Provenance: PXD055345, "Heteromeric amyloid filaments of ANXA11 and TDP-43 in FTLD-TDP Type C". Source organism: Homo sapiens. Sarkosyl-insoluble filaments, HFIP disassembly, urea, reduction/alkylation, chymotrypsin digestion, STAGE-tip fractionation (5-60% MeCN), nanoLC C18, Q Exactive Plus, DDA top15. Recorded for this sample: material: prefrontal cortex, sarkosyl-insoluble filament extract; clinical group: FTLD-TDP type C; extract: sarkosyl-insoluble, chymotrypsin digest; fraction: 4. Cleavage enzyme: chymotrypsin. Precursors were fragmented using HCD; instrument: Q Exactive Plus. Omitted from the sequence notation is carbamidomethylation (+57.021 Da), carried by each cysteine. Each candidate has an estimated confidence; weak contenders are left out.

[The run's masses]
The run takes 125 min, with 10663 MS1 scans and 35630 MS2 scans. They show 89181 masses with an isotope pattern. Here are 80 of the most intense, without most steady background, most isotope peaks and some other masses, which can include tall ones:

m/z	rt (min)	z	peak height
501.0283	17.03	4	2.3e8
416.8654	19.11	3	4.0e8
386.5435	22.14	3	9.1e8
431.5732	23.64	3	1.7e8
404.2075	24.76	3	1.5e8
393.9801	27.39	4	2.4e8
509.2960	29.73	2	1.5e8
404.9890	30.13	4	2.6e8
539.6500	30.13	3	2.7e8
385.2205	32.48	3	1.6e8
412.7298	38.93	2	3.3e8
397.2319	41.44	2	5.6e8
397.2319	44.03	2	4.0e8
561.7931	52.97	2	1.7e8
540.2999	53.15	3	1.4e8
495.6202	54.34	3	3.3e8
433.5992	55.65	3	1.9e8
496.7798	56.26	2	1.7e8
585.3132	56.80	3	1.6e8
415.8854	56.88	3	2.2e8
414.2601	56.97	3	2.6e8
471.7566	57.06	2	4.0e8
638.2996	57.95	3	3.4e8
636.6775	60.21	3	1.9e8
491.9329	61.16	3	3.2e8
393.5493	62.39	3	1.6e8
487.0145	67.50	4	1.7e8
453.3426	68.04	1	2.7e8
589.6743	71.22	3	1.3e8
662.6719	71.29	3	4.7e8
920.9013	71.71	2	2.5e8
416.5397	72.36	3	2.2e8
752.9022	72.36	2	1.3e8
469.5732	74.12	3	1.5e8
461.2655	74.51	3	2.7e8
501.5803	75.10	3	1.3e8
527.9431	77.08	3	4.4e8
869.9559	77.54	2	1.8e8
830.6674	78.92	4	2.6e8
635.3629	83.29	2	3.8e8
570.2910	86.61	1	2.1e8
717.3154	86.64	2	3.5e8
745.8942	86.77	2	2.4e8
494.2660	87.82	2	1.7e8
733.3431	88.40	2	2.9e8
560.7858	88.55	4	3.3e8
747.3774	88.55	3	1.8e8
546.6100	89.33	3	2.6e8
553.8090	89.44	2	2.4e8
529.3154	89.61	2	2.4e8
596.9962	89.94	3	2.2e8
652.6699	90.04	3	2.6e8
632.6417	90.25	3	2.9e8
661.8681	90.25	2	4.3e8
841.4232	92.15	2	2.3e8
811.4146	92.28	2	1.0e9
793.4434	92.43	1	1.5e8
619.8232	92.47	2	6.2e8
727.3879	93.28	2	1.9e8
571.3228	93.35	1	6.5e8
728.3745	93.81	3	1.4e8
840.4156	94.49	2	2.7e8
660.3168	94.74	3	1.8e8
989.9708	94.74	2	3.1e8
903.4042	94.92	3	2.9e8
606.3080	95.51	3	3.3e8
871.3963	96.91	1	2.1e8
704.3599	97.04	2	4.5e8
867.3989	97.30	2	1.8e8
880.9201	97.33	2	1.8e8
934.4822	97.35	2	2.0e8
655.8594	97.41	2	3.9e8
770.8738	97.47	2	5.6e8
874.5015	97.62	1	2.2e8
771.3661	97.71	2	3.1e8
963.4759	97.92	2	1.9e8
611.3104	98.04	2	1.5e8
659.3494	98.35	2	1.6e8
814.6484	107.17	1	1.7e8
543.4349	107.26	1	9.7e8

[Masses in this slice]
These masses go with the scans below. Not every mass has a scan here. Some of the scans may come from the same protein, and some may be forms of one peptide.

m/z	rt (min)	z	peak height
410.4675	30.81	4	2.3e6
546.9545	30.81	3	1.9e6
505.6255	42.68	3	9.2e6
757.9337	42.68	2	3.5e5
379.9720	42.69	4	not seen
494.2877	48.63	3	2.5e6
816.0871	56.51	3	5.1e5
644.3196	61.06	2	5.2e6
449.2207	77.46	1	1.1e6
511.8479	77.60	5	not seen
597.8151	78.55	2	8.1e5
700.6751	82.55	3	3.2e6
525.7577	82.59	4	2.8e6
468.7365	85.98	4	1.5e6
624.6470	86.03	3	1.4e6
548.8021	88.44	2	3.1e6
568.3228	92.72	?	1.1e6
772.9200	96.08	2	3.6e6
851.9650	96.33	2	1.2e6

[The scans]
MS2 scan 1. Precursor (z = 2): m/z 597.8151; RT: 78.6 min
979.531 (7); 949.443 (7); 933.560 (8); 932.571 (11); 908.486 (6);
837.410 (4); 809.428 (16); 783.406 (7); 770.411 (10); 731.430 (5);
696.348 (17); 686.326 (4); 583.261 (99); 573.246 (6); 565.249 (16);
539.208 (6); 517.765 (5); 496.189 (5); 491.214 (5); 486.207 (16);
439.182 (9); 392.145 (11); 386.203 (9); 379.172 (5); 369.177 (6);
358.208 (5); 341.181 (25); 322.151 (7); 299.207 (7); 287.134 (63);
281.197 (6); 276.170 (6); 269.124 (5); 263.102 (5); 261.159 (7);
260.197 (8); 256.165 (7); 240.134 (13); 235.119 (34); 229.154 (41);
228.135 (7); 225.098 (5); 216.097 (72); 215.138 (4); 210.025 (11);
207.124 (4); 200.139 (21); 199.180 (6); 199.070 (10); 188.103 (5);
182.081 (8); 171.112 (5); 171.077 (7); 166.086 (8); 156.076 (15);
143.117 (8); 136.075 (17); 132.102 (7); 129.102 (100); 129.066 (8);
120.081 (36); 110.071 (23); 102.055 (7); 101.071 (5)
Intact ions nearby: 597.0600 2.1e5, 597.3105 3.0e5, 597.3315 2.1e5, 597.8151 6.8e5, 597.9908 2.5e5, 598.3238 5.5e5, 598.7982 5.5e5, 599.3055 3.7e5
Candidate: TNAVIIPHSGW
Reliability: confident
From: Catenin delta-2 (CTNND2, Q9UQB3)
Fragment assignments:
979.531 (7) y9; 949.443 (7) ?; 933.560 (8) ?; 932.571 (11) ?; 908.486 (6) y8;
837.410 (4) ?; 809.428 (16) y7; 783.406 (7) ?; 770.411 (10) ?; 731.430 (5) ?;
696.348 (17) y6; 686.326 (4) ?; 583.261 (99) y5; 573.246 (6) ?; 565.249 (16) y5-H2O;
539.208 (6) ?; 517.765 (5) ?; 496.189 (5) ?; 491.214 (5) ?; 486.207 (16) y4;
439.182 (9) ?; 392.145 (11) ?; 386.203 (9) b4; 379.172 (5) int. PHSG; 369.177 (6) b4-NH3;
358.208 (5) a4; 341.181 (25) ?; 322.151 (7) int. PHS; 299.207 (7) ?; 287.134 (63) b3;
281.197 (6) ?; 276.170 (6) ?; 269.124 (5) b3-H2O; 263.102 (5) ?; 261.159 (7) ?;
260.197 (8) ?; 256.165 (7) ?; 240.134 (13) ?; 235.119 (34) ?; 229.154 (41) ?;
228.135 (7) ?; 225.098 (5) ?; 216.097 (72) b2; 215.138 (4) ?; 210.025 (11) ?;
207.124 (4) ?; 200.139 (21) ?; 199.180 (6) ?; 199.070 (10) b2-NH3; 188.103 (5) a2;
182.081 (8) ?; 171.112 (5) ?; 171.077 (7) ?; 166.086 (8) ?; 156.076 (15) ?;
143.117 (8) ?; 136.075 (17) ?; 132.102 (7) ?; 129.102 (100) ?; 129.066 (8) ?;
120.081 (36) ?; 110.071 (23) H immonium; 102.055 (7) ?; 101.071 (5) ?

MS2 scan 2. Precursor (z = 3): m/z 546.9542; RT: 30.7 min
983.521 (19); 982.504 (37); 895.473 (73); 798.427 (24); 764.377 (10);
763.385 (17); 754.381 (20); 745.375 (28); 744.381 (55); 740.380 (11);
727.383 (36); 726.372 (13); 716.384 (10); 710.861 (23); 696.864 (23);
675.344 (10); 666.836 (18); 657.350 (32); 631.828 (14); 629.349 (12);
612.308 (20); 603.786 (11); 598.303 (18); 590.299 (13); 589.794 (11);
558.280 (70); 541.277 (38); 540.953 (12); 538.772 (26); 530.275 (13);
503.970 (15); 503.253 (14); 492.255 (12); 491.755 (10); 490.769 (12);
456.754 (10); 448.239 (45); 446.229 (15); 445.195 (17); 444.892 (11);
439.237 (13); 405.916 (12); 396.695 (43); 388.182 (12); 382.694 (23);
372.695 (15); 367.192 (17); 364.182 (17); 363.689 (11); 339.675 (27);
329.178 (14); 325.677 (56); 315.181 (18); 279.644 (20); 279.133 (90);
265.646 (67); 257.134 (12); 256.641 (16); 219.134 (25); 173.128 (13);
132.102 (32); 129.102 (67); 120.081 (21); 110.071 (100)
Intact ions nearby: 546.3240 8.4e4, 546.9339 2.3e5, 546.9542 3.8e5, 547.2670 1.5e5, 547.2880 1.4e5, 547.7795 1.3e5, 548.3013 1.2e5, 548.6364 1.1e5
Candidate: QRCIVSPAGRHSASL
Reliability: confident
From: Lysophospholipase-like protein 1 (LYPLAL1, Q5VWZ2)
Fragment assignments:
983.521 (19) ?; 982.504 (37) y10; 895.473 (73) y9; 798.427 (24) y8; 764.377 (10) ?;
763.385 (17) ?; 754.381 (20) b14 2+; 745.375 (28) b14-H2O 2+; 744.381 (55) b6; 740.380 (11) ?;
727.383 (36) y7; 726.372 (13) b6-H2O; 716.384 (10) a6; 710.861 (23) b13 2+; 696.864 (23) ?;
675.344 (10) b12 2+; 666.836 (18) b12-NH3 2+; 657.350 (32) b5; 631.828 (14) b11 2+; 629.349 (12) ?;
612.308 (20) ?; 603.786 (11) ?; 598.303 (18) ?; 590.299 (13) ?; 589.794 (11) ?;
558.280 (70) b4; 541.277 (38) p-NH3 3+; 540.953 (12) p-H2O 3+; 538.772 (26) ?; 530.275 (13) ?;
503.970 (15) ?; 503.253 (14) ?; 492.255 (12) y10 2+ M+1; 491.755 (10) y10 2+; 490.769 (12) ?;
456.754 (10) ?; 448.239 (45) y9 2+; 446.229 (15) ?; 445.195 (17) b3; 444.892 (11) ?;
439.237 (13) y9-H2O 2+; 405.916 (12) ?; 396.695 (43) ?; 388.182 (12) ?; 382.694 (23) ?;
372.695 (15) b6 2+; 367.192 (17) ?; 364.182 (17) b6-NH3 2+; 363.689 (11) b6-H2O 2+; 339.675 (27) ?;
329.178 (14) b5 2+; 325.677 (56) ?; 315.181 (18) ?; 279.644 (20) b4 2+; 279.133 (90) ?;
265.646 (67) ?; 257.134 (12) ?; 256.641 (16) ?; 219.134 (25) y2; 173.128 (13) ?;
132.102 (32) y1; 129.102 (67) ?; 120.081 (21) ?; 110.071 (100) H immonium

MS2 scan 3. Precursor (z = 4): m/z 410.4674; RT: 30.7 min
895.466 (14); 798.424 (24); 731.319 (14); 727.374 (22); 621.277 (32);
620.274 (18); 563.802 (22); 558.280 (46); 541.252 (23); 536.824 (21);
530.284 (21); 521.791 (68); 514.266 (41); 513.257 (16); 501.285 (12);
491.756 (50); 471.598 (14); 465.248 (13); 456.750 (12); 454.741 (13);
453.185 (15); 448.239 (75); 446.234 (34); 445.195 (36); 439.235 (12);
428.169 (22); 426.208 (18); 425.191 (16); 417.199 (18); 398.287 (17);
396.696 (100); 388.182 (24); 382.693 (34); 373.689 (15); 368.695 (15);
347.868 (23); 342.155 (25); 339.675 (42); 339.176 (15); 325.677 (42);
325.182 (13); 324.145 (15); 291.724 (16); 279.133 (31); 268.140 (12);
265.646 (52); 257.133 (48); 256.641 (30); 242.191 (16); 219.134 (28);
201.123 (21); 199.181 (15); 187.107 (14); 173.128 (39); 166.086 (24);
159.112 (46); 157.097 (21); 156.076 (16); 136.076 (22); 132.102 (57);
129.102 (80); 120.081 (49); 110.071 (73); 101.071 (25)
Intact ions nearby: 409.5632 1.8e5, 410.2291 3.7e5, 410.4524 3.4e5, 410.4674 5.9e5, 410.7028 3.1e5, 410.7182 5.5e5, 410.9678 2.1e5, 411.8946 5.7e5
The same neutral mass as scan 2, at another charge and at about the same time. Recurring here: scan 2's b4, y1, y2, y7, y8, y9, y9 2+ and y10 2+.
Candidate: QRCIVSPAGRHSASL
Reliability: confident
From: Lysophospholipase-like protein 1 (LYPLAL1, Q5VWZ2)
Fragment assignments:
895.466 (14) y9; 798.424 (24) y8; 731.319 (14) ?; 727.374 (22) y7; 621.277 (32) ?;
620.274 (18) ?; 563.802 (22) ?; 558.280 (46) b4; 541.252 (23) b4-NH3; 536.824 (21) ?;
530.284 (21) a4; 521.791 (68) ?; 514.266 (41) y5; 513.257 (16) ?; 501.285 (12) ?;
491.756 (50) y10 2+; 471.598 (14) ?; 465.248 (13) ?; 456.750 (12) ?; 454.741 (13) ?;
453.185 (15) ?; 448.239 (75) y9 2+; 446.234 (34) ?; 445.195 (36) b3; 439.235 (12) y9-H2O 2+;
428.169 (22) b3-NH3; 426.208 (18) ?; 425.191 (16) ?; 417.199 (18) a3; 398.287 (17) ?;
396.696 (100) ?; 388.182 (24) ?; 382.693 (34) ?; 373.689 (15) ?; 368.695 (15) ?;
347.868 (23) ?; 342.155 (25) ?; 339.675 (42) ?; 339.176 (15) ?; 325.677 (42) ?;
325.182 (13) ?; 324.145 (15) ?; 291.724 (16) ?; 279.133 (31) ?; 268.140 (12) b2-NH3;
265.646 (52) ?; 257.133 (48) ?; 256.641 (30) ?; 242.191 (16) ?; 219.134 (28) y2;
201.123 (21) y2-H2O; 199.181 (15) ?; 187.107 (14) ?; 173.128 (39) ?; 166.086 (24) ?;
159.112 (46) ?; 157.097 (21) ?; 156.076 (16) ?; 136.076 (22) ?; 132.102 (57) y1;
129.102 (80) ?; 120.081 (49) ?; 110.071 (73) H immonium; 101.071 (25) a1

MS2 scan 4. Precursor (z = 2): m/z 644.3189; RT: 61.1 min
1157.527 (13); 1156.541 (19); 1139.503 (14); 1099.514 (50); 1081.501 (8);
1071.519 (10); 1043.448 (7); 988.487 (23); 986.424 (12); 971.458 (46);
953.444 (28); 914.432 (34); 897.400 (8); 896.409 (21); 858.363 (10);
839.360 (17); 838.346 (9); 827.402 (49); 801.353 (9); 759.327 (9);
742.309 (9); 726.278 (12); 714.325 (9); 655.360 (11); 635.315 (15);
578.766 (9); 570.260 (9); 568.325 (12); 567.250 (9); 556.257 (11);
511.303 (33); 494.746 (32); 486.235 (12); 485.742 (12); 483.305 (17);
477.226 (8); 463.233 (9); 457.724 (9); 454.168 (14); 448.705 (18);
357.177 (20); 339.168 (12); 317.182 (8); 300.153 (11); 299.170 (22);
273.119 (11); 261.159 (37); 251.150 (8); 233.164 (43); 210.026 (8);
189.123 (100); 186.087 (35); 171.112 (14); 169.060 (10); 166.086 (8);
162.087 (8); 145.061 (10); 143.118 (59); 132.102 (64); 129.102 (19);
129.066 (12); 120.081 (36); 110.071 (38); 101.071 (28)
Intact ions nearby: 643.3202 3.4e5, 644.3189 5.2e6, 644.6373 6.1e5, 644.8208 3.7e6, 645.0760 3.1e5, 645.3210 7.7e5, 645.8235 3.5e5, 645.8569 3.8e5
Candidate: IFLHGSGDSGQGL
Reliability: confident
From: Lysophospholipase-like protein 1 (LYPLAL1, Q5VWZ2)
Fragment assignments:
1157.527 (13) y12-NH3; 1156.541 (19) b12; 1139.503 (14) b12-NH3; 1099.514 (50) b11; 1081.501 (8) b11-H2O;
1071.519 (10) a11; 1043.448 (7) ?; 988.487 (23) ?; 986.424 (12) ?; 971.458 (46) b10;
953.444 (28) b10-H2O; 914.432 (34) b9; 897.400 (8) ?; 896.409 (21) ?; 858.363 (10) ?;
839.360 (17) ?; 838.346 (9) ?; 827.402 (49) b8; 801.353 (9) ?; 759.327 (9) y9-H2O;
742.309 (9) ?; 726.278 (12) ?; 714.325 (9) ?; 655.360 (11) b6; 635.315 (15) p-H2O 2+;
578.766 (9) b12 2+; 570.260 (9) b12-NH3 2+; 568.325 (12) b5; 567.250 (9) ?; 556.257 (11) ?;
511.303 (33) b4; 494.746 (32) ?; 486.235 (12) b10 2+; 485.742 (12) ?; 483.305 (17) a4;
477.226 (8) b10-H2O 2+; 463.233 (9) ?; 457.724 (9) b9 2+; 454.168 (14) ?; 448.705 (18) ?;
357.177 (20) y4-NH3; 339.168 (12) ?; 317.182 (8) y3; 300.153 (11) y3-NH3; 299.170 (22) y3-H2O;
273.119 (11) int. SGQ; 261.159 (37) b2; 251.150 (8) int. LH; 233.164 (43) a2; 210.026 (8) ?;
189.123 (100) y2; 186.087 (35) int. GQ; 171.112 (14) y2-H2O; 169.060 (10) ?; 166.086 (8) ?;
162.087 (8) ?; 145.061 (10) int. GS; 143.118 (59) ?; 132.102 (64) y1; 129.102 (19) ?;
129.066 (12) ?; 120.081 (36) F immonium; 110.071 (38) H immonium; 101.071 (28) Q immonium

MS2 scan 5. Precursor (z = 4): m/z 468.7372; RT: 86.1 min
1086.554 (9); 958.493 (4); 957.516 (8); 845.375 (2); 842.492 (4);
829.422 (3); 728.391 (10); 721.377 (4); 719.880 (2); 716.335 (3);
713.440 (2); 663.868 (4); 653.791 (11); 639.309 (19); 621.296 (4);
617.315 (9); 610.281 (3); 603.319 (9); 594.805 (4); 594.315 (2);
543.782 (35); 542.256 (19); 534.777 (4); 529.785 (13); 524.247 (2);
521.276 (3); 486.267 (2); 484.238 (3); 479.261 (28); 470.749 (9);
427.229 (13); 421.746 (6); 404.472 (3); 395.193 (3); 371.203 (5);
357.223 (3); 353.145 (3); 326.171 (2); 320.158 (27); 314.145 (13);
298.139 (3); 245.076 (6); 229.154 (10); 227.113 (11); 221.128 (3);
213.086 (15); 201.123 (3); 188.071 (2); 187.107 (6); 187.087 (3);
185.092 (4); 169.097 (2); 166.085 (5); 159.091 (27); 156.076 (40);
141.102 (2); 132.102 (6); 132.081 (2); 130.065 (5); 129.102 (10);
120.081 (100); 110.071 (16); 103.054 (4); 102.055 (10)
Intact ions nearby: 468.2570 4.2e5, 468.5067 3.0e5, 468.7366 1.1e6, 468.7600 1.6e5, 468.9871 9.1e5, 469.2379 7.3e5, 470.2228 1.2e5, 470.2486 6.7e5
Candidate: KLRFPAEDEFPDLSAH
Reliability: confident
From: Creatine kinase B-type (CKB, P12277)
Fragment assignments:
1086.554 (9) b9; 958.493 (4) ?; 957.516 (8) b8; 845.375 (2) ?; 842.492 (4) b7;
829.422 (3) ?; 728.391 (10) ?; 721.377 (4) ?; 719.880 (2) ?; 716.335 (3) ?;
713.440 (2) b6; 663.868 (4) ?; 653.791 (11) ?; 639.309 (19) y6; 621.296 (4) y6-H2O;
617.315 (9) b10 2+; 610.281 (3) ?; 603.319 (9) ?; 594.805 (4) ?; 594.315 (2) ?;
543.782 (35) b9 2+; 542.256 (19) y5; 534.777 (4) b9-H2O 2+; 529.785 (13) ?; 524.247 (2) y5-H2O;
521.276 (3) ?; 486.267 (2) ?; 484.238 (3) int. PDLSA; 479.261 (28) b8 2+; 470.749 (9) b8-NH3 2+;
427.229 (13) y4; 421.746 (6) b7 2+; 404.472 (3) ?; 395.193 (3) ?; 371.203 (5) ?;
357.223 (3) b6 2+; 353.145 (3) ?; 326.171 (2) int. PDL; 320.158 (27) y6 2+; 314.145 (13) y3;
298.139 (3) int. PAE; 245.076 (6) int. ED; 229.154 (10) ?; 227.113 (11) y2; 221.128 (3) ?;
213.086 (15) int. PD; 201.123 (3) int. LS; 188.071 (2) ?; 187.107 (6) ?; 187.087 (3) ?;
185.092 (4) int. PD-CO; 169.097 (2) int. PA; 166.085 (5) ?; 159.091 (27) ?; 156.076 (40) y1;
141.102 (2) int. PA-CO; 132.102 (6) ?; 132.081 (2) ?; 130.065 (5) ?; 129.102 (10) ?;
120.081 (100) F immonium; 110.071 (16) H immonium; 103.054 (4) ?; 102.055 (10) E immonium

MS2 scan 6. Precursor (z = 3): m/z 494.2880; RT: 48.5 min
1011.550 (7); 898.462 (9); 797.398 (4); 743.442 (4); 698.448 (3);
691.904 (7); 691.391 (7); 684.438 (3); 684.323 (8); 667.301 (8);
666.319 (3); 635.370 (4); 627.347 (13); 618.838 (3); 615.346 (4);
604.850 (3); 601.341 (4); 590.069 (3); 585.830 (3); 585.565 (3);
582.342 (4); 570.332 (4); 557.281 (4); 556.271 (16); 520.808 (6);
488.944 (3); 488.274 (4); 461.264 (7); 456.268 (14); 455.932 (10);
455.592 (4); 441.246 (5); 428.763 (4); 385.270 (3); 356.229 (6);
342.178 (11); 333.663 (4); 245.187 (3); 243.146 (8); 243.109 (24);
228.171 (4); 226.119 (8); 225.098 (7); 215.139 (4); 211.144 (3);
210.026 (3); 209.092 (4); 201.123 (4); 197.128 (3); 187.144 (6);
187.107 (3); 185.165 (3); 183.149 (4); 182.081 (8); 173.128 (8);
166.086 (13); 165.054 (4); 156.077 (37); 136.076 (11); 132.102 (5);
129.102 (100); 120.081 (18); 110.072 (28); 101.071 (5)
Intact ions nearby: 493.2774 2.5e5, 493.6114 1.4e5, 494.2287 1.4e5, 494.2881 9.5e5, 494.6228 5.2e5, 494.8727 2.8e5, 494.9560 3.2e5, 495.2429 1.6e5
Candidate: VKNKITLQDVVSH
Reliability: confident
From: Ras GTPase-activating-like protein IQGAP1 (IQGAP1, P46940)
Fragment assignments:
1011.550 (7) y9; 898.462 (9) y8; 797.398 (4) ?; 743.442 (4) ?; 698.448 (3) ?;
691.904 (7) ?; 691.391 (7) y12 2+; 684.438 (3) b6; 684.323 (8) y6; 667.301 (8) y6-NH3;
666.319 (3) y6-H2O; 635.370 (4) ?; 627.347 (13) y11 2+; 618.838 (3) y11-NH3 2+; 615.346 (4) ?;
604.850 (3) ?; 601.341 (4) ?; 590.069 (3) ?; 585.830 (3) ?; 585.565 (3) ?;
582.342 (4) ?; 570.332 (4) ?; 557.281 (4) ?; 556.271 (16) y5; 520.808 (6) b9 2+;
488.944 (3) ?; 488.274 (4) ?; 461.264 (7) y12 3+; 456.268 (14) ?; 455.932 (10) ?;
455.592 (4) ?; 441.246 (5) y4; 428.763 (4) ?; 385.270 (3) ?; 356.229 (6) int. NKI;
342.178 (11) y3; 333.663 (4) y6-H2O 2+; 245.187 (3) ?; 243.146 (8) int. KN; 243.109 (24) y2;
228.171 (4) b2; 226.119 (8) ?; 225.098 (7) y2-H2O; 215.139 (4) int. IT; 211.144 (3) b2-NH3;
210.026 (3) ?; 209.092 (4) ?; 201.123 (4) ?; 197.128 (3) int. IT-H2O; 187.144 (6) int. IT-CO;
187.107 (3) int. VS; 185.165 (3) ?; 183.149 (4) ?; 182.081 (8) ?; 173.128 (8) ?;
166.086 (13) ?; 165.054 (4) ?; 156.077 (37) y1; 136.076 (11) ?; 132.102 (5) ?;
129.102 (100) ?; 120.081 (18) ?; 110.072 (28) H immonium; 101.071 (5) Q immonium

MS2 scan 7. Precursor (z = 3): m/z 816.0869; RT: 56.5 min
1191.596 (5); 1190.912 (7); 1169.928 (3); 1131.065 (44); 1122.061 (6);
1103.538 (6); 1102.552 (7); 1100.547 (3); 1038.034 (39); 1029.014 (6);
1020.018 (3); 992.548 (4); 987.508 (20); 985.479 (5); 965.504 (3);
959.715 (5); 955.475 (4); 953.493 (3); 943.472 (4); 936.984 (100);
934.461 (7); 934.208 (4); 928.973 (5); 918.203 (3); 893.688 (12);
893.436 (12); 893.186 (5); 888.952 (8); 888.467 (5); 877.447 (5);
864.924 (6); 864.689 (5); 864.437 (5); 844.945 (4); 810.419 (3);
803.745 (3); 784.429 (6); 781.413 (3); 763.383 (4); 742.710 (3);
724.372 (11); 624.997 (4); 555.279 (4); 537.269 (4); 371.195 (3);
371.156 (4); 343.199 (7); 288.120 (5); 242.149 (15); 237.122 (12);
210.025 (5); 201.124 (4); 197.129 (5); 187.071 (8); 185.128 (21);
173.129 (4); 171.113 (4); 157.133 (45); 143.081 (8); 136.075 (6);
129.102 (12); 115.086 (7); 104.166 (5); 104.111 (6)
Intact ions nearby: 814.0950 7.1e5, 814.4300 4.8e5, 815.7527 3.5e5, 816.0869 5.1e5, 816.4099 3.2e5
Candidate: ALGETTPSQLPARGTQARATGQSF at M+1
Reliability: probable
From: Catenin delta-2 (CTNND2, Q9UQB3)
Fragment assignments:
1191.596 (5) ?; 1190.912 (7) ?; 1169.928 (3) ?; 1131.065 (44) y22 2+; 1122.061 (6) y22-H2O 2+;
1103.538 (6) ?; 1102.552 (7) y21 2+; 1100.547 (3) ?; 1038.034 (39) y20 2+; 1029.014 (6) ?;
1020.018 (3) ?; 992.548 (4) ?; 987.508 (20) y19 2+; 985.479 (5) ?; 965.504 (3) ?;
959.715 (5) ?; 955.475 (4) ?; 953.493 (3) ?; 943.472 (4) ?; 936.984 (100) y18 2+;
934.461 (7) ?; 934.208 (4) ?; 928.973 (5) ?; 918.203 (3) ?; 893.688 (12) ?;
893.436 (12) ?; 893.186 (5) ?; 888.952 (8) ?; 888.467 (5) y17 2+; 877.447 (5) ?;
864.924 (6) ?; 864.689 (5) ?; 864.437 (5) ?; 844.945 (4) y16 2+; 810.419 (3) ?;
803.745 (3) ?; 784.429 (6) ?; 781.413 (3) ?; 763.383 (4) ?; 742.710 (3) ?;
724.372 (11) y14 2+; 624.997 (4) ?; 555.279 (4) b6-H2O; 537.269 (4) ?; 371.195 (3) b4;
371.156 (4) ?; 343.199 (7) a4; 288.120 (5) int. GET; 242.149 (15) b3; 237.122 (12) ?;
210.025 (5) ?; 201.124 (4) ?; 197.129 (5) ?; 187.071 (8) int. GE; 185.128 (21) b2;
173.129 (4) ?; 171.113 (4) int. LG; 157.133 (45) a2; 143.081 (8) ?; 136.075 (6) ?;
129.102 (12) ?; 115.086 (7) ?; 104.166 (5) ?; 104.111 (6) ?

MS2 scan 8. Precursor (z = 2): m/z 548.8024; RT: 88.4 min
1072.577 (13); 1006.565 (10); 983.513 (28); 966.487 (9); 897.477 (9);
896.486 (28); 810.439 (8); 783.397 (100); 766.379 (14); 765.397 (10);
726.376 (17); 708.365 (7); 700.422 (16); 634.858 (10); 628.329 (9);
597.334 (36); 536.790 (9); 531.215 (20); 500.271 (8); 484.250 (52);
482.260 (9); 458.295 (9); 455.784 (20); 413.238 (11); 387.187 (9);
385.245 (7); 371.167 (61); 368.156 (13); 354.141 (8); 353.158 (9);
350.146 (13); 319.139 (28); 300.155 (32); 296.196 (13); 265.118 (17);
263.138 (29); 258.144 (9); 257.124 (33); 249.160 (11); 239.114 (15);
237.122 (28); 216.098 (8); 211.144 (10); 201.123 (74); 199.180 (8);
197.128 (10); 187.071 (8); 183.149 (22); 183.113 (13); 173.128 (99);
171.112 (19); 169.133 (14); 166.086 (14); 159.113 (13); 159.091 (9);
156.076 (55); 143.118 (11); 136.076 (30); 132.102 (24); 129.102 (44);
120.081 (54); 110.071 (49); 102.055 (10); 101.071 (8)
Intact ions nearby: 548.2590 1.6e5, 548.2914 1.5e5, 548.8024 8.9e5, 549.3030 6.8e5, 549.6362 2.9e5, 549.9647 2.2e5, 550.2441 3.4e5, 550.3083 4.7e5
Candidate: ISIGEIINTH
Reliability: confident
From: Ras GTPase-activating-like protein IQGAP1 (IQGAP1, P46940)
Fragment assignments:
1072.577 (13) ?; 1006.565 (10) ?; 983.513 (28) y9; 966.487 (9) y9-NH3; 897.477 (9) ?;
896.486 (28) y8; 810.439 (8) ?; 783.397 (100) y7; 766.379 (14) ?; 765.397 (10) ?;
726.376 (17) y6; 708.365 (7) y6-H2O; 700.422 (16) ?; 634.858 (10) ?; 628.329 (9) ?;
597.334 (36) y5; 536.790 (9) ?; 531.215 (20) ?; 500.271 (8) b5; 484.250 (52) y4;
482.260 (9) b5-H2O; 458.295 (9) ?; 455.784 (20) ?; 413.238 (11) int. IGEI; 387.187 (9) int. SIGE;
385.245 (7) ?; 371.167 (61) y3; 368.156 (13) ?; 354.141 (8) y3-NH3; 353.158 (9) y3-H2O;
350.146 (13) ?; 319.139 (28) ?; 300.155 (32) int. IGE; 296.196 (13) b3-H2O; 265.118 (17) ?;
263.138 (29) ?; 258.144 (9) int. SIG; 257.124 (33) y2; 249.160 (11) ?; 239.114 (15) y2-H2O;
237.122 (28) ?; 216.098 (8) int. NT; 211.144 (10) ?; 201.123 (74) b2; 199.180 (8) ?;
197.128 (10) ?; 187.071 (8) int. GE; 183.149 (22) ?; 183.113 (13) b2-H2O; 173.128 (99) a2;
171.112 (19) int. IG; 169.133 (14) ?; 166.086 (14) ?; 159.113 (13) ?; 159.091 (9) ?;
156.076 (55) y1; 143.118 (11) int. IG-CO; 136.076 (30) ?; 132.102 (24) ?; 129.102 (44) ?;
120.081 (54) ?; 110.071 (49) H immonium; 102.055 (10) E immonium; 101.071 (8) ?

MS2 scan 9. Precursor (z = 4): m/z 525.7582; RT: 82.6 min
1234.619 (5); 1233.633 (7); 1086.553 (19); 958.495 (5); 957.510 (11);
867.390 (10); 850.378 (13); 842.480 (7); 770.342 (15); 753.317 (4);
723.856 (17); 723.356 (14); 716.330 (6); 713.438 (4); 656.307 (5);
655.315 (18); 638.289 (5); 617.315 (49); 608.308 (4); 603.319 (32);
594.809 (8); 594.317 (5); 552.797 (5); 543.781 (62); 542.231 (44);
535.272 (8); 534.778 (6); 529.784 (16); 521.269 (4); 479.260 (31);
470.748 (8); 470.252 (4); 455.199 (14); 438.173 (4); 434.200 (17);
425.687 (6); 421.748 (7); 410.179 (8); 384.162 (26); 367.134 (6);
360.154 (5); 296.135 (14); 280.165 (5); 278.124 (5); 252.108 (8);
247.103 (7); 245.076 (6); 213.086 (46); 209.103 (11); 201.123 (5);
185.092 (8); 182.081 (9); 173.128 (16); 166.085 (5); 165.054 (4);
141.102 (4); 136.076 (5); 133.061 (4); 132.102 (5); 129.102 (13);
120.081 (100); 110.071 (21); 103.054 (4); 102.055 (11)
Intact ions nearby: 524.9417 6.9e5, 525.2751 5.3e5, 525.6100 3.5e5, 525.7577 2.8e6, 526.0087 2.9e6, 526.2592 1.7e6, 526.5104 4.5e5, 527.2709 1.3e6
Compared with scan 5, this peptide measures about 228.08 Da heavier. Recurring here: scan 5's b6, b7, b7 2+, b8, b8 2+, b9, b9 2+ and b10 2+. Shifted by that mass: scan 5's y1 to 384.162 (y3 here), y2 to 455.199 (y4 here), y3 to 542.231 (y5 here), y4 to 655.315 (y6 here), y5 to 770.342 (y7 here).
Candidate: KLRFPAEDEFPDLSAHNN
Reliability: confident
From: Creatine kinase B-type (CKB, P12277)
Fragment assignments:
1234.619 (5) ?; 1233.633 (7) b10; 1086.553 (19) b9; 958.495 (5) ?; 957.510 (11) b8;
867.390 (10) y8; 850.378 (13) ?; 842.480 (7) b7; 770.342 (15) y7; 753.317 (4) y7-NH3;
723.856 (17) b12 2+ M+1; 723.356 (14) b12 2+; 716.330 (6) ?; 713.438 (4) b6; 656.307 (5) ?;
655.315 (18) y6; 638.289 (5) y6-NH3; 617.315 (49) b10 2+; 608.308 (4) b10-H2O 2+; 603.319 (32) ?;
594.809 (8) ?; 594.317 (5) ?; 552.797 (5) ?; 543.781 (62) b9 2+; 542.231 (44) y5;
535.272 (8) b9-NH3 2+; 534.778 (6) b9-H2O 2+; 529.784 (16) ?; 521.269 (4) ?; 479.260 (31) b8 2+;
470.748 (8) b8-NH3 2+; 470.252 (4) b8-H2O 2+; 455.199 (14) y4; 438.173 (4) y4-NH3; 434.200 (17) y8 2+;
425.687 (6) y8-NH3 2+; 421.748 (7) b7 2+; 410.179 (8) int. SAHN; 384.162 (26) y3; 367.134 (6) y3-NH3;
360.154 (5) int. FPD; 296.135 (14) int. SAH; 280.165 (5) ?; 278.124 (5) int. SAH-H2O; 252.108 (8) int. HN;
247.103 (7) y2; 245.076 (6) int. ED; 213.086 (46) int. PD; 209.103 (11) int. AH; 201.123 (5) int. LS;
185.092 (8) int. PD-CO; 182.081 (9) ?; 173.128 (16) int. LS-CO; 166.085 (5) ?; 165.054 (4) ?;
141.102 (4) ?; 136.076 (5) ?; 133.061 (4) y1; 132.102 (5) ?; 129.102 (13) ?;
120.081 (100) F immonium; 110.071 (21) H immonium; 103.054 (4) ?; 102.055 (11) E immonium

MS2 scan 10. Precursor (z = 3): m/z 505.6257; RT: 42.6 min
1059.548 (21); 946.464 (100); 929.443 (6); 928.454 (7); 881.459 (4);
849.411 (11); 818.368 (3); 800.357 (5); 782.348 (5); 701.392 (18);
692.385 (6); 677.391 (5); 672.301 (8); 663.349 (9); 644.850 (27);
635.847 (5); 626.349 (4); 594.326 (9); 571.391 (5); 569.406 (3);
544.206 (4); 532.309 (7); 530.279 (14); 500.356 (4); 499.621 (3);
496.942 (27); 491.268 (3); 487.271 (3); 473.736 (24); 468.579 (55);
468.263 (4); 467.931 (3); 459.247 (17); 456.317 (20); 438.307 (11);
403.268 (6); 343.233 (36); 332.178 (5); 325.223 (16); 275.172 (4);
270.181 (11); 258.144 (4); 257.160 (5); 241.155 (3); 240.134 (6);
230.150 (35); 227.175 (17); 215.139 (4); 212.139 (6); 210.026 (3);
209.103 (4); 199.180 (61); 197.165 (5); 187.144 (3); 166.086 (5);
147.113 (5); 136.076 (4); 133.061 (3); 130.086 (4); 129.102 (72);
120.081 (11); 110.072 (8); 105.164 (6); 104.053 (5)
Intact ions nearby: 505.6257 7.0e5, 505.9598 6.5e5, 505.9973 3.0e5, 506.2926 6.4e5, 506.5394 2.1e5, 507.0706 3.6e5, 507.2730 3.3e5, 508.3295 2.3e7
Candidate: ILTKLPGEMEKQK
Reliability: confident
From: Lysophospholipase-like protein 1 (LYPLAL1, Q5VWZ2)
Fragment assignments:
1059.548 (21) y9; 946.464 (100) y8; 929.443 (6) y8-NH3; 928.454 (7) y8-H2O; 881.459 (4) ?;
849.411 (11) y7; 818.368 (3) ?; 800.357 (5) ?; 782.348 (5) ?; 701.392 (18) y12 2+;
692.385 (6) y12-H2O 2+; 677.391 (5) ?; 672.301 (8) int. PGEMEK; 663.349 (9) y5; 644.850 (27) y11 2+;
635.847 (5) y11-H2O 2+; 626.349 (4) ?; 594.326 (9) y10 2+; 571.391 (5) ?; 569.406 (3) b5;
544.206 (4) int. PGEME; 532.309 (7) y4; 530.279 (14) y9 2+; 500.356 (4) ?; 499.621 (3) p-H2O 3+;
496.942 (27) ?; 491.268 (3) ?; 487.271 (3) ?; 473.736 (24) y8 2+; 468.579 (55) ?;
468.263 (4) y12 3+ M+1; 467.931 (3) y12 3+; 459.247 (17) ?; 456.317 (20) b4; 438.307 (11) b4-H2O;
403.268 (6) y3; 343.233 (36) int. LTK; 332.178 (5) y5 2+; 325.223 (16) int. LTK-H2O; 275.172 (4) y2;
270.181 (11) ?; 258.144 (4) y2-NH3; 257.160 (5) y2-H2O; 241.155 (3) ?; 240.134 (6) ?;
230.150 (35) int. TK; 227.175 (17) b2; 215.139 (4) int. LT; 212.139 (6) int. TK-H2O; 210.026 (3) ?;
209.103 (4) ?; 199.180 (61) a2; 197.165 (5) ?; 187.144 (3) int. LT-CO; 166.086 (5) ?;
147.113 (5) y1; 136.076 (4) ?; 133.061 (3) ?; 130.086 (4) y1-NH3; 129.102 (72) y1-H2O;
120.081 (11) ?; 110.072 (8) ?; 105.164 (6) ?; 104.053 (5) M immonium

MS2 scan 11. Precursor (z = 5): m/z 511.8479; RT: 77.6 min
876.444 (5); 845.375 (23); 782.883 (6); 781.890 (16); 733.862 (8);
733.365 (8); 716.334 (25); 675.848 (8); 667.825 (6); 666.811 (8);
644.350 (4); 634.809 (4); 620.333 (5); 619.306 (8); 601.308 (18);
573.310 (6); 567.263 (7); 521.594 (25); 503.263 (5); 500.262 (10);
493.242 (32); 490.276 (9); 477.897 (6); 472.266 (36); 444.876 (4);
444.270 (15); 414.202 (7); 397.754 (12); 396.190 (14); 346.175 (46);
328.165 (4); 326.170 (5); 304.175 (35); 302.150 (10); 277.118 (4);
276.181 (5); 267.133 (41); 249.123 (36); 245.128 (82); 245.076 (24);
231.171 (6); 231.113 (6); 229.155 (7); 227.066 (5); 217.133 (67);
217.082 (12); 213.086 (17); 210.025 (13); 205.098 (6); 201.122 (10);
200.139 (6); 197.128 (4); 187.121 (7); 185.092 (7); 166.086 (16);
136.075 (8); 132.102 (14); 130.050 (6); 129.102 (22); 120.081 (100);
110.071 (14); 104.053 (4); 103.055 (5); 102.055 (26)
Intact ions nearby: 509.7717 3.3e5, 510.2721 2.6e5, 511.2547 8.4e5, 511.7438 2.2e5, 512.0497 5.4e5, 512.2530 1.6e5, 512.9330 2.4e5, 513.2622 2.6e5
Candidate: RFPAEDEFPDLSAHNNHM(ox)AKVL at M+1
Reliability: confident
From: Creatine kinase B-type (CKB, P12277)
Fragment assignments:
876.444 (5) ?; 845.375 (23) b7; 782.883 (6) ?; 781.890 (16) y14 2+; 733.862 (8) y13 2+ M+1;
733.365 (8) y13 2+; 716.334 (25) b6; 675.848 (8) y12 2+; 667.825 (6) ?; 666.811 (8) ?;
644.350 (4) ?; 634.809 (4) ?; 620.333 (5) ?; 619.306 (8) y11 2+; 601.308 (18) b5;
573.310 (6) a5; 567.263 (7) ?; 521.594 (25) y14 3+; 503.263 (5) ?; 500.262 (10) ?;
493.242 (32) ?; 490.276 (9) ?; 477.897 (6) ?; 472.266 (36) b4; 444.876 (4) ?;
444.270 (15) a4; 414.202 (7) ?; 397.754 (12) ?; 396.190 (14) ?; 346.175 (46) ?;
328.165 (4) ?; 326.170 (5) int. PDL; 304.175 (35) b2; 302.150 (10) ?; 277.118 (4) ?;
276.181 (5) a2; 267.133 (41) ?; 249.123 (36) ?; 245.128 (82) ?; 245.076 (24) ?;
231.171 (6) y2; 231.113 (6) ?; 229.155 (7) ?; 227.066 (5) ?; 217.133 (67) ?;
217.082 (12) ?; 213.086 (17) ?; 210.025 (13) ?; 205.098 (6) ?; 201.122 (10) ?;
200.139 (6) ?; 197.128 (4) ?; 187.121 (7) ?; 185.092 (7) ?; 166.086 (16) ?;
136.075 (8) ?; 132.102 (14) y1; 130.050 (6) ?; 129.102 (22) ?; 120.081 (100) F immonium;
110.071 (14) H immonium; 104.053 (4) M immonium; 103.055 (5) ?; 102.055 (26) E immonium

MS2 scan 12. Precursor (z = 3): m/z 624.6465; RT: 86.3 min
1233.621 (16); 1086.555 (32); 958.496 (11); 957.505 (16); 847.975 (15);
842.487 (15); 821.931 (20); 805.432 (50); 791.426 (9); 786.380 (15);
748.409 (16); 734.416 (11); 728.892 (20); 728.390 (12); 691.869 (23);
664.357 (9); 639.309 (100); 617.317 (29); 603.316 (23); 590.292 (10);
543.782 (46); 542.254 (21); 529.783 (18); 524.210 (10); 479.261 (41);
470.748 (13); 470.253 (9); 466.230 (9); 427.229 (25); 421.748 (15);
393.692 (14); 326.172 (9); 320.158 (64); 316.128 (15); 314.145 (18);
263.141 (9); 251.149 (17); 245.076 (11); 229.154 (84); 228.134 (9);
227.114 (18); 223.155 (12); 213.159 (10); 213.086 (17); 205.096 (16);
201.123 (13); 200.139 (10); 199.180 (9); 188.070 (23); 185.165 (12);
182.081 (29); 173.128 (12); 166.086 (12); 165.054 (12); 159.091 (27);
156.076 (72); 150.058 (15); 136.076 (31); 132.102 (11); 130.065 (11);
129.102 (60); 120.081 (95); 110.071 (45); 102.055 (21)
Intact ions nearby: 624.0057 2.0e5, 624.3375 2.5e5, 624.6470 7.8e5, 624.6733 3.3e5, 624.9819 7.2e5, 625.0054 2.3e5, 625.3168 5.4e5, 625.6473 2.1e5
The same neutral mass as scan 5, in a different charge state and at about the same time. The peaks in common include scan 5's b10 2+, y1, y2, y3, y4, y5, y6 and y6 2+.
Candidate: KLRFPAEDEFPDLSAH
Reliability: confident
From: Creatine kinase B-type (CKB, P12277)
Fragment assignments:
1233.621 (16) b10; 1086.555 (32) b9; 958.496 (11) ?; 957.505 (16) b8; 847.975 (15) ?;
842.487 (15) b7; 821.931 (20) ?; 805.432 (50) ?; 791.426 (9) ?; 786.380 (15) y7;
748.409 (16) ?; 734.416 (11) ?; 728.892 (20) ?; 728.390 (12) ?; 691.869 (23) ?;
664.357 (9) ?; 639.309 (100) y6; 617.317 (29) b10 2+; 603.316 (23) ?; 590.292 (10) ?;
543.782 (46) b9 2+; 542.254 (21) y5; 529.783 (18) ?; 524.210 (10) ?; 479.261 (41) b8 2+;
470.748 (13) b8-NH3 2+; 470.253 (9) b8-H2O 2+; 466.230 (9) ?; 427.229 (25) y4; 421.748 (15) b7 2+;
393.692 (14) y7 2+; 326.172 (9) int. PDL; 320.158 (64) y6 2+; 316.128 (15) ?; 314.145 (18) y3;
263.141 (9) ?; 251.149 (17) ?; 245.076 (11) int. ED; 229.154 (84) ?; 228.134 (9) ?;
227.114 (18) y2; 223.155 (12) ?; 213.159 (10) ?; 213.086 (17) int. PD; 205.096 (16) ?;
201.123 (13) int. LS; 200.139 (10) ?; 199.180 (9) ?; 188.070 (23) ?; 185.165 (12) ?;
182.081 (29) ?; 173.128 (12) int. LS-CO; 166.086 (12) ?; 165.054 (12) ?; 159.091 (27) ?;
156.076 (72) y1; 150.058 (15) ?; 136.076 (31) ?; 132.102 (11) ?; 130.065 (11) ?;
129.102 (60) ?; 120.081 (95) F immonium; 110.071 (45) H immonium; 102.055 (21) E immonium

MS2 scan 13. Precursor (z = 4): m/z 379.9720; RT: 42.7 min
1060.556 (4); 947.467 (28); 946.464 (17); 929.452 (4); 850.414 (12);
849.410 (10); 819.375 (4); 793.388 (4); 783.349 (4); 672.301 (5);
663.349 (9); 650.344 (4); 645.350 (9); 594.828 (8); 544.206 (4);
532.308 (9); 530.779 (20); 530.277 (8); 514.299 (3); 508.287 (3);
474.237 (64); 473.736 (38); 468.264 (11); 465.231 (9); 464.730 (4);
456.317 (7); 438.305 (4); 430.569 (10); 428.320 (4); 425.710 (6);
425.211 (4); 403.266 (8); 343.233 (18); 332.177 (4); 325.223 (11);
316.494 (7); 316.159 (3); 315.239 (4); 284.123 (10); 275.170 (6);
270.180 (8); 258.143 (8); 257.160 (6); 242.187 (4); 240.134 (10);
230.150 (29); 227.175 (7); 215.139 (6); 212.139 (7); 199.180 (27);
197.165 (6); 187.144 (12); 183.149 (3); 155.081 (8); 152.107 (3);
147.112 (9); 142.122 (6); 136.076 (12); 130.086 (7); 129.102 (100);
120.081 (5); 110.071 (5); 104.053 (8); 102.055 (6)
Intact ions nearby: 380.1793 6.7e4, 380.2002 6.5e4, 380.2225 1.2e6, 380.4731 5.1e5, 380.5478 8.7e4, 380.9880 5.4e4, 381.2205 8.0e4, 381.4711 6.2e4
Candidate: ILTKLPGEMEKQK at M+2
Reliability: confident
From: Lysophospholipase-like protein 1 (LYPLAL1, Q5VWZ2)
Fragment assignments:
1060.556 (4) ?; 947.467 (28) y8 M+1; 946.464 (17) y8; 929.452 (4) ?; 850.414 (12) y7 M+1;
849.410 (10) y7; 819.375 (4) ?; 793.388 (4) ?; 783.349 (4) ?; 672.301 (5) int. PGEMEK;
663.349 (9) y5; 650.344 (4) ?; 645.350 (9) ?; 594.828 (8) ?; 544.206 (4) int. PGEME;
532.308 (9) y4; 530.779 (20) y9 2+ M+1; 530.277 (8) y9 2+; 514.299 (3) y4-H2O; 508.287 (3) ?;
474.237 (64) y8 2+ M+1; 473.736 (38) y8 2+; 468.264 (11) ?; 465.231 (9) y8-H2O 2+ M+1; 464.730 (4) y8-H2O 2+;
456.317 (7) b4; 438.305 (4) b4-H2O; 430.569 (10) ?; 428.320 (4) a4; 425.710 (6) y7 2+ M+1;
425.211 (4) y7 2+; 403.266 (8) y3; 343.233 (18) int. LTK; 332.177 (4) y5 2+; 325.223 (11) int. LTK-H2O;
316.494 (7) y8 3+ M+1; 316.159 (3) y8 3+; 315.239 (4) ?; 284.123 (10) int. PGE; 275.170 (6) y2;
270.180 (8) ?; 258.143 (8) y2-NH3; 257.160 (6) y2-H2O; 242.187 (4) ?; 240.134 (10) ?;
230.150 (29) ?; 227.175 (7) b2; 215.139 (6) ?; 212.139 (7) ?; 199.180 (27) a2;
197.165 (6) ?; 187.144 (12) ?; 183.149 (3) ?; 155.081 (8) ?; 152.107 (3) ?;
147.112 (9) y1; 142.122 (6) ?; 136.076 (12) ?; 130.086 (7) y1-NH3; 129.102 (100) y1-H2O;
120.081 (5) ?; 110.071 (5) ?; 104.053 (8) M immonium; 102.055 (6) E immonium

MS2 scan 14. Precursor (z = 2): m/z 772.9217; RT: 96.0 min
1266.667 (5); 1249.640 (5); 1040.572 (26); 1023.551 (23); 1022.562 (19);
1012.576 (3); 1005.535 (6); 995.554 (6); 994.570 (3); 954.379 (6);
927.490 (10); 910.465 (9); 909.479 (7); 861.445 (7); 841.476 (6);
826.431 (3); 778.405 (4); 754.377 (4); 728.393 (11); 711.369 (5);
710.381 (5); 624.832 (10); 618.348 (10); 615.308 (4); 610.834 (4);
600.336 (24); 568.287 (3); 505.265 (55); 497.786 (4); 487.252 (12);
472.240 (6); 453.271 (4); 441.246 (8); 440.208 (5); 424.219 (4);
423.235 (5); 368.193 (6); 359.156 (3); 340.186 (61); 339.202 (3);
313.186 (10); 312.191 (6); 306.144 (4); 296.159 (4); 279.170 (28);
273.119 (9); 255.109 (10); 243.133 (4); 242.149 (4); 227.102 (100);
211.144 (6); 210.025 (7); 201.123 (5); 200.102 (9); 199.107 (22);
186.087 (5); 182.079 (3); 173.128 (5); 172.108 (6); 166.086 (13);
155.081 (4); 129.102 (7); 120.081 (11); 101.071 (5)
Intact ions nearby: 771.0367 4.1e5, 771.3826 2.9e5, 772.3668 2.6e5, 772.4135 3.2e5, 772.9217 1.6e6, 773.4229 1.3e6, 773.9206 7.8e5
Candidate: QALQKSN(deam)GVLPELF
Reliability: probable
From: Lysophospholipase-like protein 1 (LYPLAL1, Q5VWZ2)
Fragment assignments:
1266.667 (5) b12; 1249.640 (5) b12-NH3; 1040.572 (26) b10; 1023.551 (23) b10-NH3; 1022.562 (19) b10-H2O;
1012.576 (3) a10; 1005.535 (6) ?; 995.554 (6) ?; 994.570 (3) ?; 954.379 (6) ?;
927.490 (10) b9; 910.465 (9) b9-NH3; 909.479 (7) b9-H2O; 861.445 (7) ?; 841.476 (6) ?;
826.431 (3) ?; 778.405 (4) ?; 754.377 (4) b7-NH3; 728.393 (11) ?; 711.369 (5) ?;
710.381 (5) ?; 624.832 (10) b12-H2O 2+; 618.348 (10) y5; 615.308 (4) ?; 610.834 (4) ?;
600.336 (24) y5-H2O; 568.287 (3) ?; 505.265 (55) y4; 497.786 (4) ?; 487.252 (12) y4-H2O;
472.240 (6) ?; 453.271 (4) int. LPEL; 441.246 (8) b4; 440.208 (5) ?; 424.219 (4) b4-NH3;
423.235 (5) b4-H2O; 368.193 (6) ?; 359.156 (3) int. SN(deam)GV; 340.186 (61) int. LPE; 339.202 (3) ?;
313.186 (10) b3; 312.191 (6) ?; 306.144 (4) ?; 296.159 (4) b3-NH3; 279.170 (28) y2;
273.119 (9) ?; 255.109 (10) ?; 243.133 (4) int. EL; 242.149 (4) int. LQ; 227.102 (100) int. PE;
211.144 (6) int. LP; 210.025 (7) ?; 201.123 (5) ?; 200.102 (9) b2; 199.107 (22) int. PE-CO;
186.087 (5) ?; 182.079 (3) ?; 173.128 (5) ?; 172.108 (6) a2; 166.086 (13) y1;
155.081 (4) ?; 129.102 (7) ?; 120.081 (11) F immonium; 101.071 (5) a1

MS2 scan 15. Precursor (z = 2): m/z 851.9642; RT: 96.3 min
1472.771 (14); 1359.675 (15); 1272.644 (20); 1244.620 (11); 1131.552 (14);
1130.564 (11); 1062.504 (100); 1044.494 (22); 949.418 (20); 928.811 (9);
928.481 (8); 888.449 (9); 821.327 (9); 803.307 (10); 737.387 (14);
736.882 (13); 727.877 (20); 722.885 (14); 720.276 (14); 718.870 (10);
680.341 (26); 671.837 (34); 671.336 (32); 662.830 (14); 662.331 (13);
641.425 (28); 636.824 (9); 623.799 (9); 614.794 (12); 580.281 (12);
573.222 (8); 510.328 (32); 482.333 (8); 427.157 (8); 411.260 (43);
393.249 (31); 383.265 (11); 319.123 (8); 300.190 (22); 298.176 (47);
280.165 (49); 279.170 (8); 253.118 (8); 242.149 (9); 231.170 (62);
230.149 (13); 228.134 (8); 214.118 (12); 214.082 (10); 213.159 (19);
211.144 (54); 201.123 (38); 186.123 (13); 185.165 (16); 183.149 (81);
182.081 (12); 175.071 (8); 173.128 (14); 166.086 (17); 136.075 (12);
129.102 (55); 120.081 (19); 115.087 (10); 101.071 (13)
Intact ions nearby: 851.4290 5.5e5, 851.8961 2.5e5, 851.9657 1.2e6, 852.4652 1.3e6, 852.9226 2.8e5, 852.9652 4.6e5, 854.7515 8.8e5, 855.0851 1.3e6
Candidate: SSGSGSQETKIPISLVL
Reliability: confident
From: Serine/threonine-protein kinase OSR1 (OXSR1, O95747)
Fragment assignments:
1472.771 (14) b15; 1359.675 (15) b14; 1272.644 (20) b13; 1244.620 (11) ?; 1131.552 (14) ?;
1130.564 (11) ?; 1062.504 (100) b11; 1044.494 (22) b11-H2O; 949.418 (20) b10; 928.811 (9) ?;
928.481 (8) ?; 888.449 (9) ?; 821.327 (9) b9; 803.307 (10) b9-H2O; 737.387 (14) b15 2+ M+1;
736.882 (13) b15 2+; 727.877 (20) b15-H2O 2+; 722.885 (14) ?; 720.276 (14) b8; 718.870 (10) ?;
680.341 (26) b14 2+; 671.837 (34) b14-H2O 2+ M+1; 671.336 (32) b14-H2O 2+; 662.830 (14) ?; 662.331 (13) ?;
641.425 (28) y6; 636.824 (9) b13 2+; 623.799 (9) ?; 614.794 (12) ?; 580.281 (12) b12 2+;
573.222 (8) b7-H2O; 510.328 (32) int. PISLV; 482.333 (8) ?; 427.157 (8) ?; 411.260 (43) int. IPIS;
393.249 (31) ?; 383.265 (11) ?; 319.123 (8) b4; 300.190 (22) int. SLV; 298.176 (47) int. PIS;
280.165 (49) int. PIS-H2O; 279.170 (8) ?; 253.118 (8) ?; 242.149 (9) ?; 231.170 (62) y2;
230.149 (13) ?; 228.134 (8) ?; 214.118 (12) ?; 214.082 (10) b3-H2O; 213.159 (19) y2-H2O;
211.144 (54) ?; 201.123 (38) ?; 186.123 (13) ?; 185.165 (16) ?; 183.149 (81) ?;
182.081 (12) ?; 175.071 (8) b2; 173.128 (14) ?; 166.086 (17) ?; 136.075 (12) ?;
129.102 (55) ?; 120.081 (19) ?; 115.087 (10) ?; 101.071 (13) Q immonium

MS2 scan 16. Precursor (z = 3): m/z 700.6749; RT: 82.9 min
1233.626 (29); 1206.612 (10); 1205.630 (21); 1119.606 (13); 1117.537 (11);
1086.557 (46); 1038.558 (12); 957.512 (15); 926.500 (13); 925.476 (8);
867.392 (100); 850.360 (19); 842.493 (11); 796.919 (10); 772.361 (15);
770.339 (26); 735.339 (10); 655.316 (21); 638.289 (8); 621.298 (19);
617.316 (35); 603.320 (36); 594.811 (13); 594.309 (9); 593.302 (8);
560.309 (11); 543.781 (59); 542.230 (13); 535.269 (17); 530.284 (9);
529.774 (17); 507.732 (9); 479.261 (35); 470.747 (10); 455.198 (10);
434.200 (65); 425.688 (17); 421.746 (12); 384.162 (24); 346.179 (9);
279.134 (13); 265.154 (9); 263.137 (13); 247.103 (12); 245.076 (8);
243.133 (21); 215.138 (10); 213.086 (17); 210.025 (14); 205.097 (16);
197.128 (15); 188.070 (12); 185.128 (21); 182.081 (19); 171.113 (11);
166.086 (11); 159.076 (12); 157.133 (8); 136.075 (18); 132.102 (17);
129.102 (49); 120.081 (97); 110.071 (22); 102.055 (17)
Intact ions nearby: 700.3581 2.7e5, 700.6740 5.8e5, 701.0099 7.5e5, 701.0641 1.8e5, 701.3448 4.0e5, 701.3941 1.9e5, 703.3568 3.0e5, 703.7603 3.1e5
Same neutral mass as scan 9, in a different charge state and at about the same time. The peaks in common include scan 9's y2, y3, y4, y5, y6, y7, y8 and y8 2+.
Candidate: KLRFPAEDEFPDLSAHNN
Reliability: confident
From: Creatine kinase B-type (CKB, P12277)
Fragment assignments:
1233.626 (29) b10; 1206.612 (10) ?; 1205.630 (21) a10; 1119.606 (13) ?; 1117.537 (11) ?;
1086.557 (46) b9; 1038.558 (12) ?; 957.512 (15) b8; 926.500 (13) ?; 925.476 (8) ?;
867.392 (100) y8; 850.360 (19) y8-NH3; 842.493 (11) b7; 796.919 (10) ?; 772.361 (15) ?;
770.339 (26) y7; 735.339 (10) ?; 655.316 (21) y6; 638.289 (8) y6-NH3; 621.298 (19) int. PDLSAH;
617.316 (35) b10 2+; 603.320 (36) ?; 594.811 (13) ?; 594.309 (9) ?; 593.302 (8) ?;
560.309 (11) ?; 543.781 (59) b9 2+; 542.230 (13) y5; 535.269 (17) b9-NH3 2+; 530.284 (9) ?;
529.774 (17) ?; 507.732 (9) y9 2+; 479.261 (35) b8 2+; 470.747 (10) b8-NH3 2+; 455.198 (10) y4;
434.200 (65) y8 2+; 425.688 (17) y8-NH3 2+; 421.746 (12) b7 2+; 384.162 (24) y3; 346.179 (9) ?;
279.134 (13) ?; 265.154 (9) ?; 263.137 (13) ?; 247.103 (12) y2; 245.076 (8) int. ED;
243.133 (21) ?; 215.138 (10) ?; 213.086 (17) int. PD; 210.025 (14) ?; 205.097 (16) ?;
197.128 (15) ?; 188.070 (12) ?; 185.128 (21) ?; 182.081 (19) ?; 171.113 (11) ?;
166.086 (11) ?; 159.076 (12) int. SA; 157.133 (8) ?; 136.075 (18) ?; 132.102 (17) ?;
129.102 (49) ?; 120.081 (97) F immonium; 110.071 (22) H immonium; 102.055 (17) E immonium

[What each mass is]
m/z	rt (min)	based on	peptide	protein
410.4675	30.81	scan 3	QRCIVSPAGRHSASL	LYPLAL1
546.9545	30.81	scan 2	QRCIVSPAGRHSASL	LYPLAL1
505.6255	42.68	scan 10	ILTKLPGEMEKQK	LYPLAL1
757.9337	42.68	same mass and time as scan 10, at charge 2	ILTKLPGEMEKQK	LYPLAL1
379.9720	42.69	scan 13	ILTKLPGEMEKQK at M+2	LYPLAL1
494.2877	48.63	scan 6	VKNKITLQDVVSH	IQGAP1
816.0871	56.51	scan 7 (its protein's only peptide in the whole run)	ALGETTPSQLPARGTQARATGQSF at M+1	CTNND2 (rests on one peptide)
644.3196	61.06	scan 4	IFLHGSGDSGQGL	LYPLAL1
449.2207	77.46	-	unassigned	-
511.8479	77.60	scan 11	RFPAEDEFPDLSAHNNHM(ox)AKVL at M+1	CKB
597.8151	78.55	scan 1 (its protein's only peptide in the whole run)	TNAVIIPHSGW	CTNND2 (rests on one peptide)
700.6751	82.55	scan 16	KLRFPAEDEFPDLSAHNN	CKB
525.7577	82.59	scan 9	KLRFPAEDEFPDLSAHNN	CKB
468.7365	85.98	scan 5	KLRFPAEDEFPDLSAH	CKB
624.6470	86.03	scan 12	KLRFPAEDEFPDLSAH	CKB
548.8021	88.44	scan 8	ISIGEIINTH	IQGAP1
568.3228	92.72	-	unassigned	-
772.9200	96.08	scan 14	QALQKSN(deam)GVLPELF	LYPLAL1
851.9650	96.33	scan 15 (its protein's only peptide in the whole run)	SSGSGSQETKIPISLVL	OXSR1 (rests on one peptide)

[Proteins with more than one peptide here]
- Scans 1 and 7: 2 peptides of Catenin delta-2 (CTNND2, Q9UQB3). These scans cover residues 179-202 and 683-693 of its 1225 residues.
- Scans 2, 3, 4, 10, 13 and 14: 4 peptides of Lysophospholipase-like protein 1 (LYPLAL1, Q5VWZ2). These scans cover residues 10-37, 159-172 and 225-237 of its 237 residues.
- Scans 5, 9, 11, 12 and 16: 3 peptides of Creatine kinase B-type (CKB, P12277). These scans cover residues 11-34 of its 381 residues.
- Scans 6 and 8: 2 peptides of Ras GTPase-activating-like protein IQGAP1 (IQGAP1, P46940). These scans cover residues 921-933 and 1297-1306 of its 1657 residues.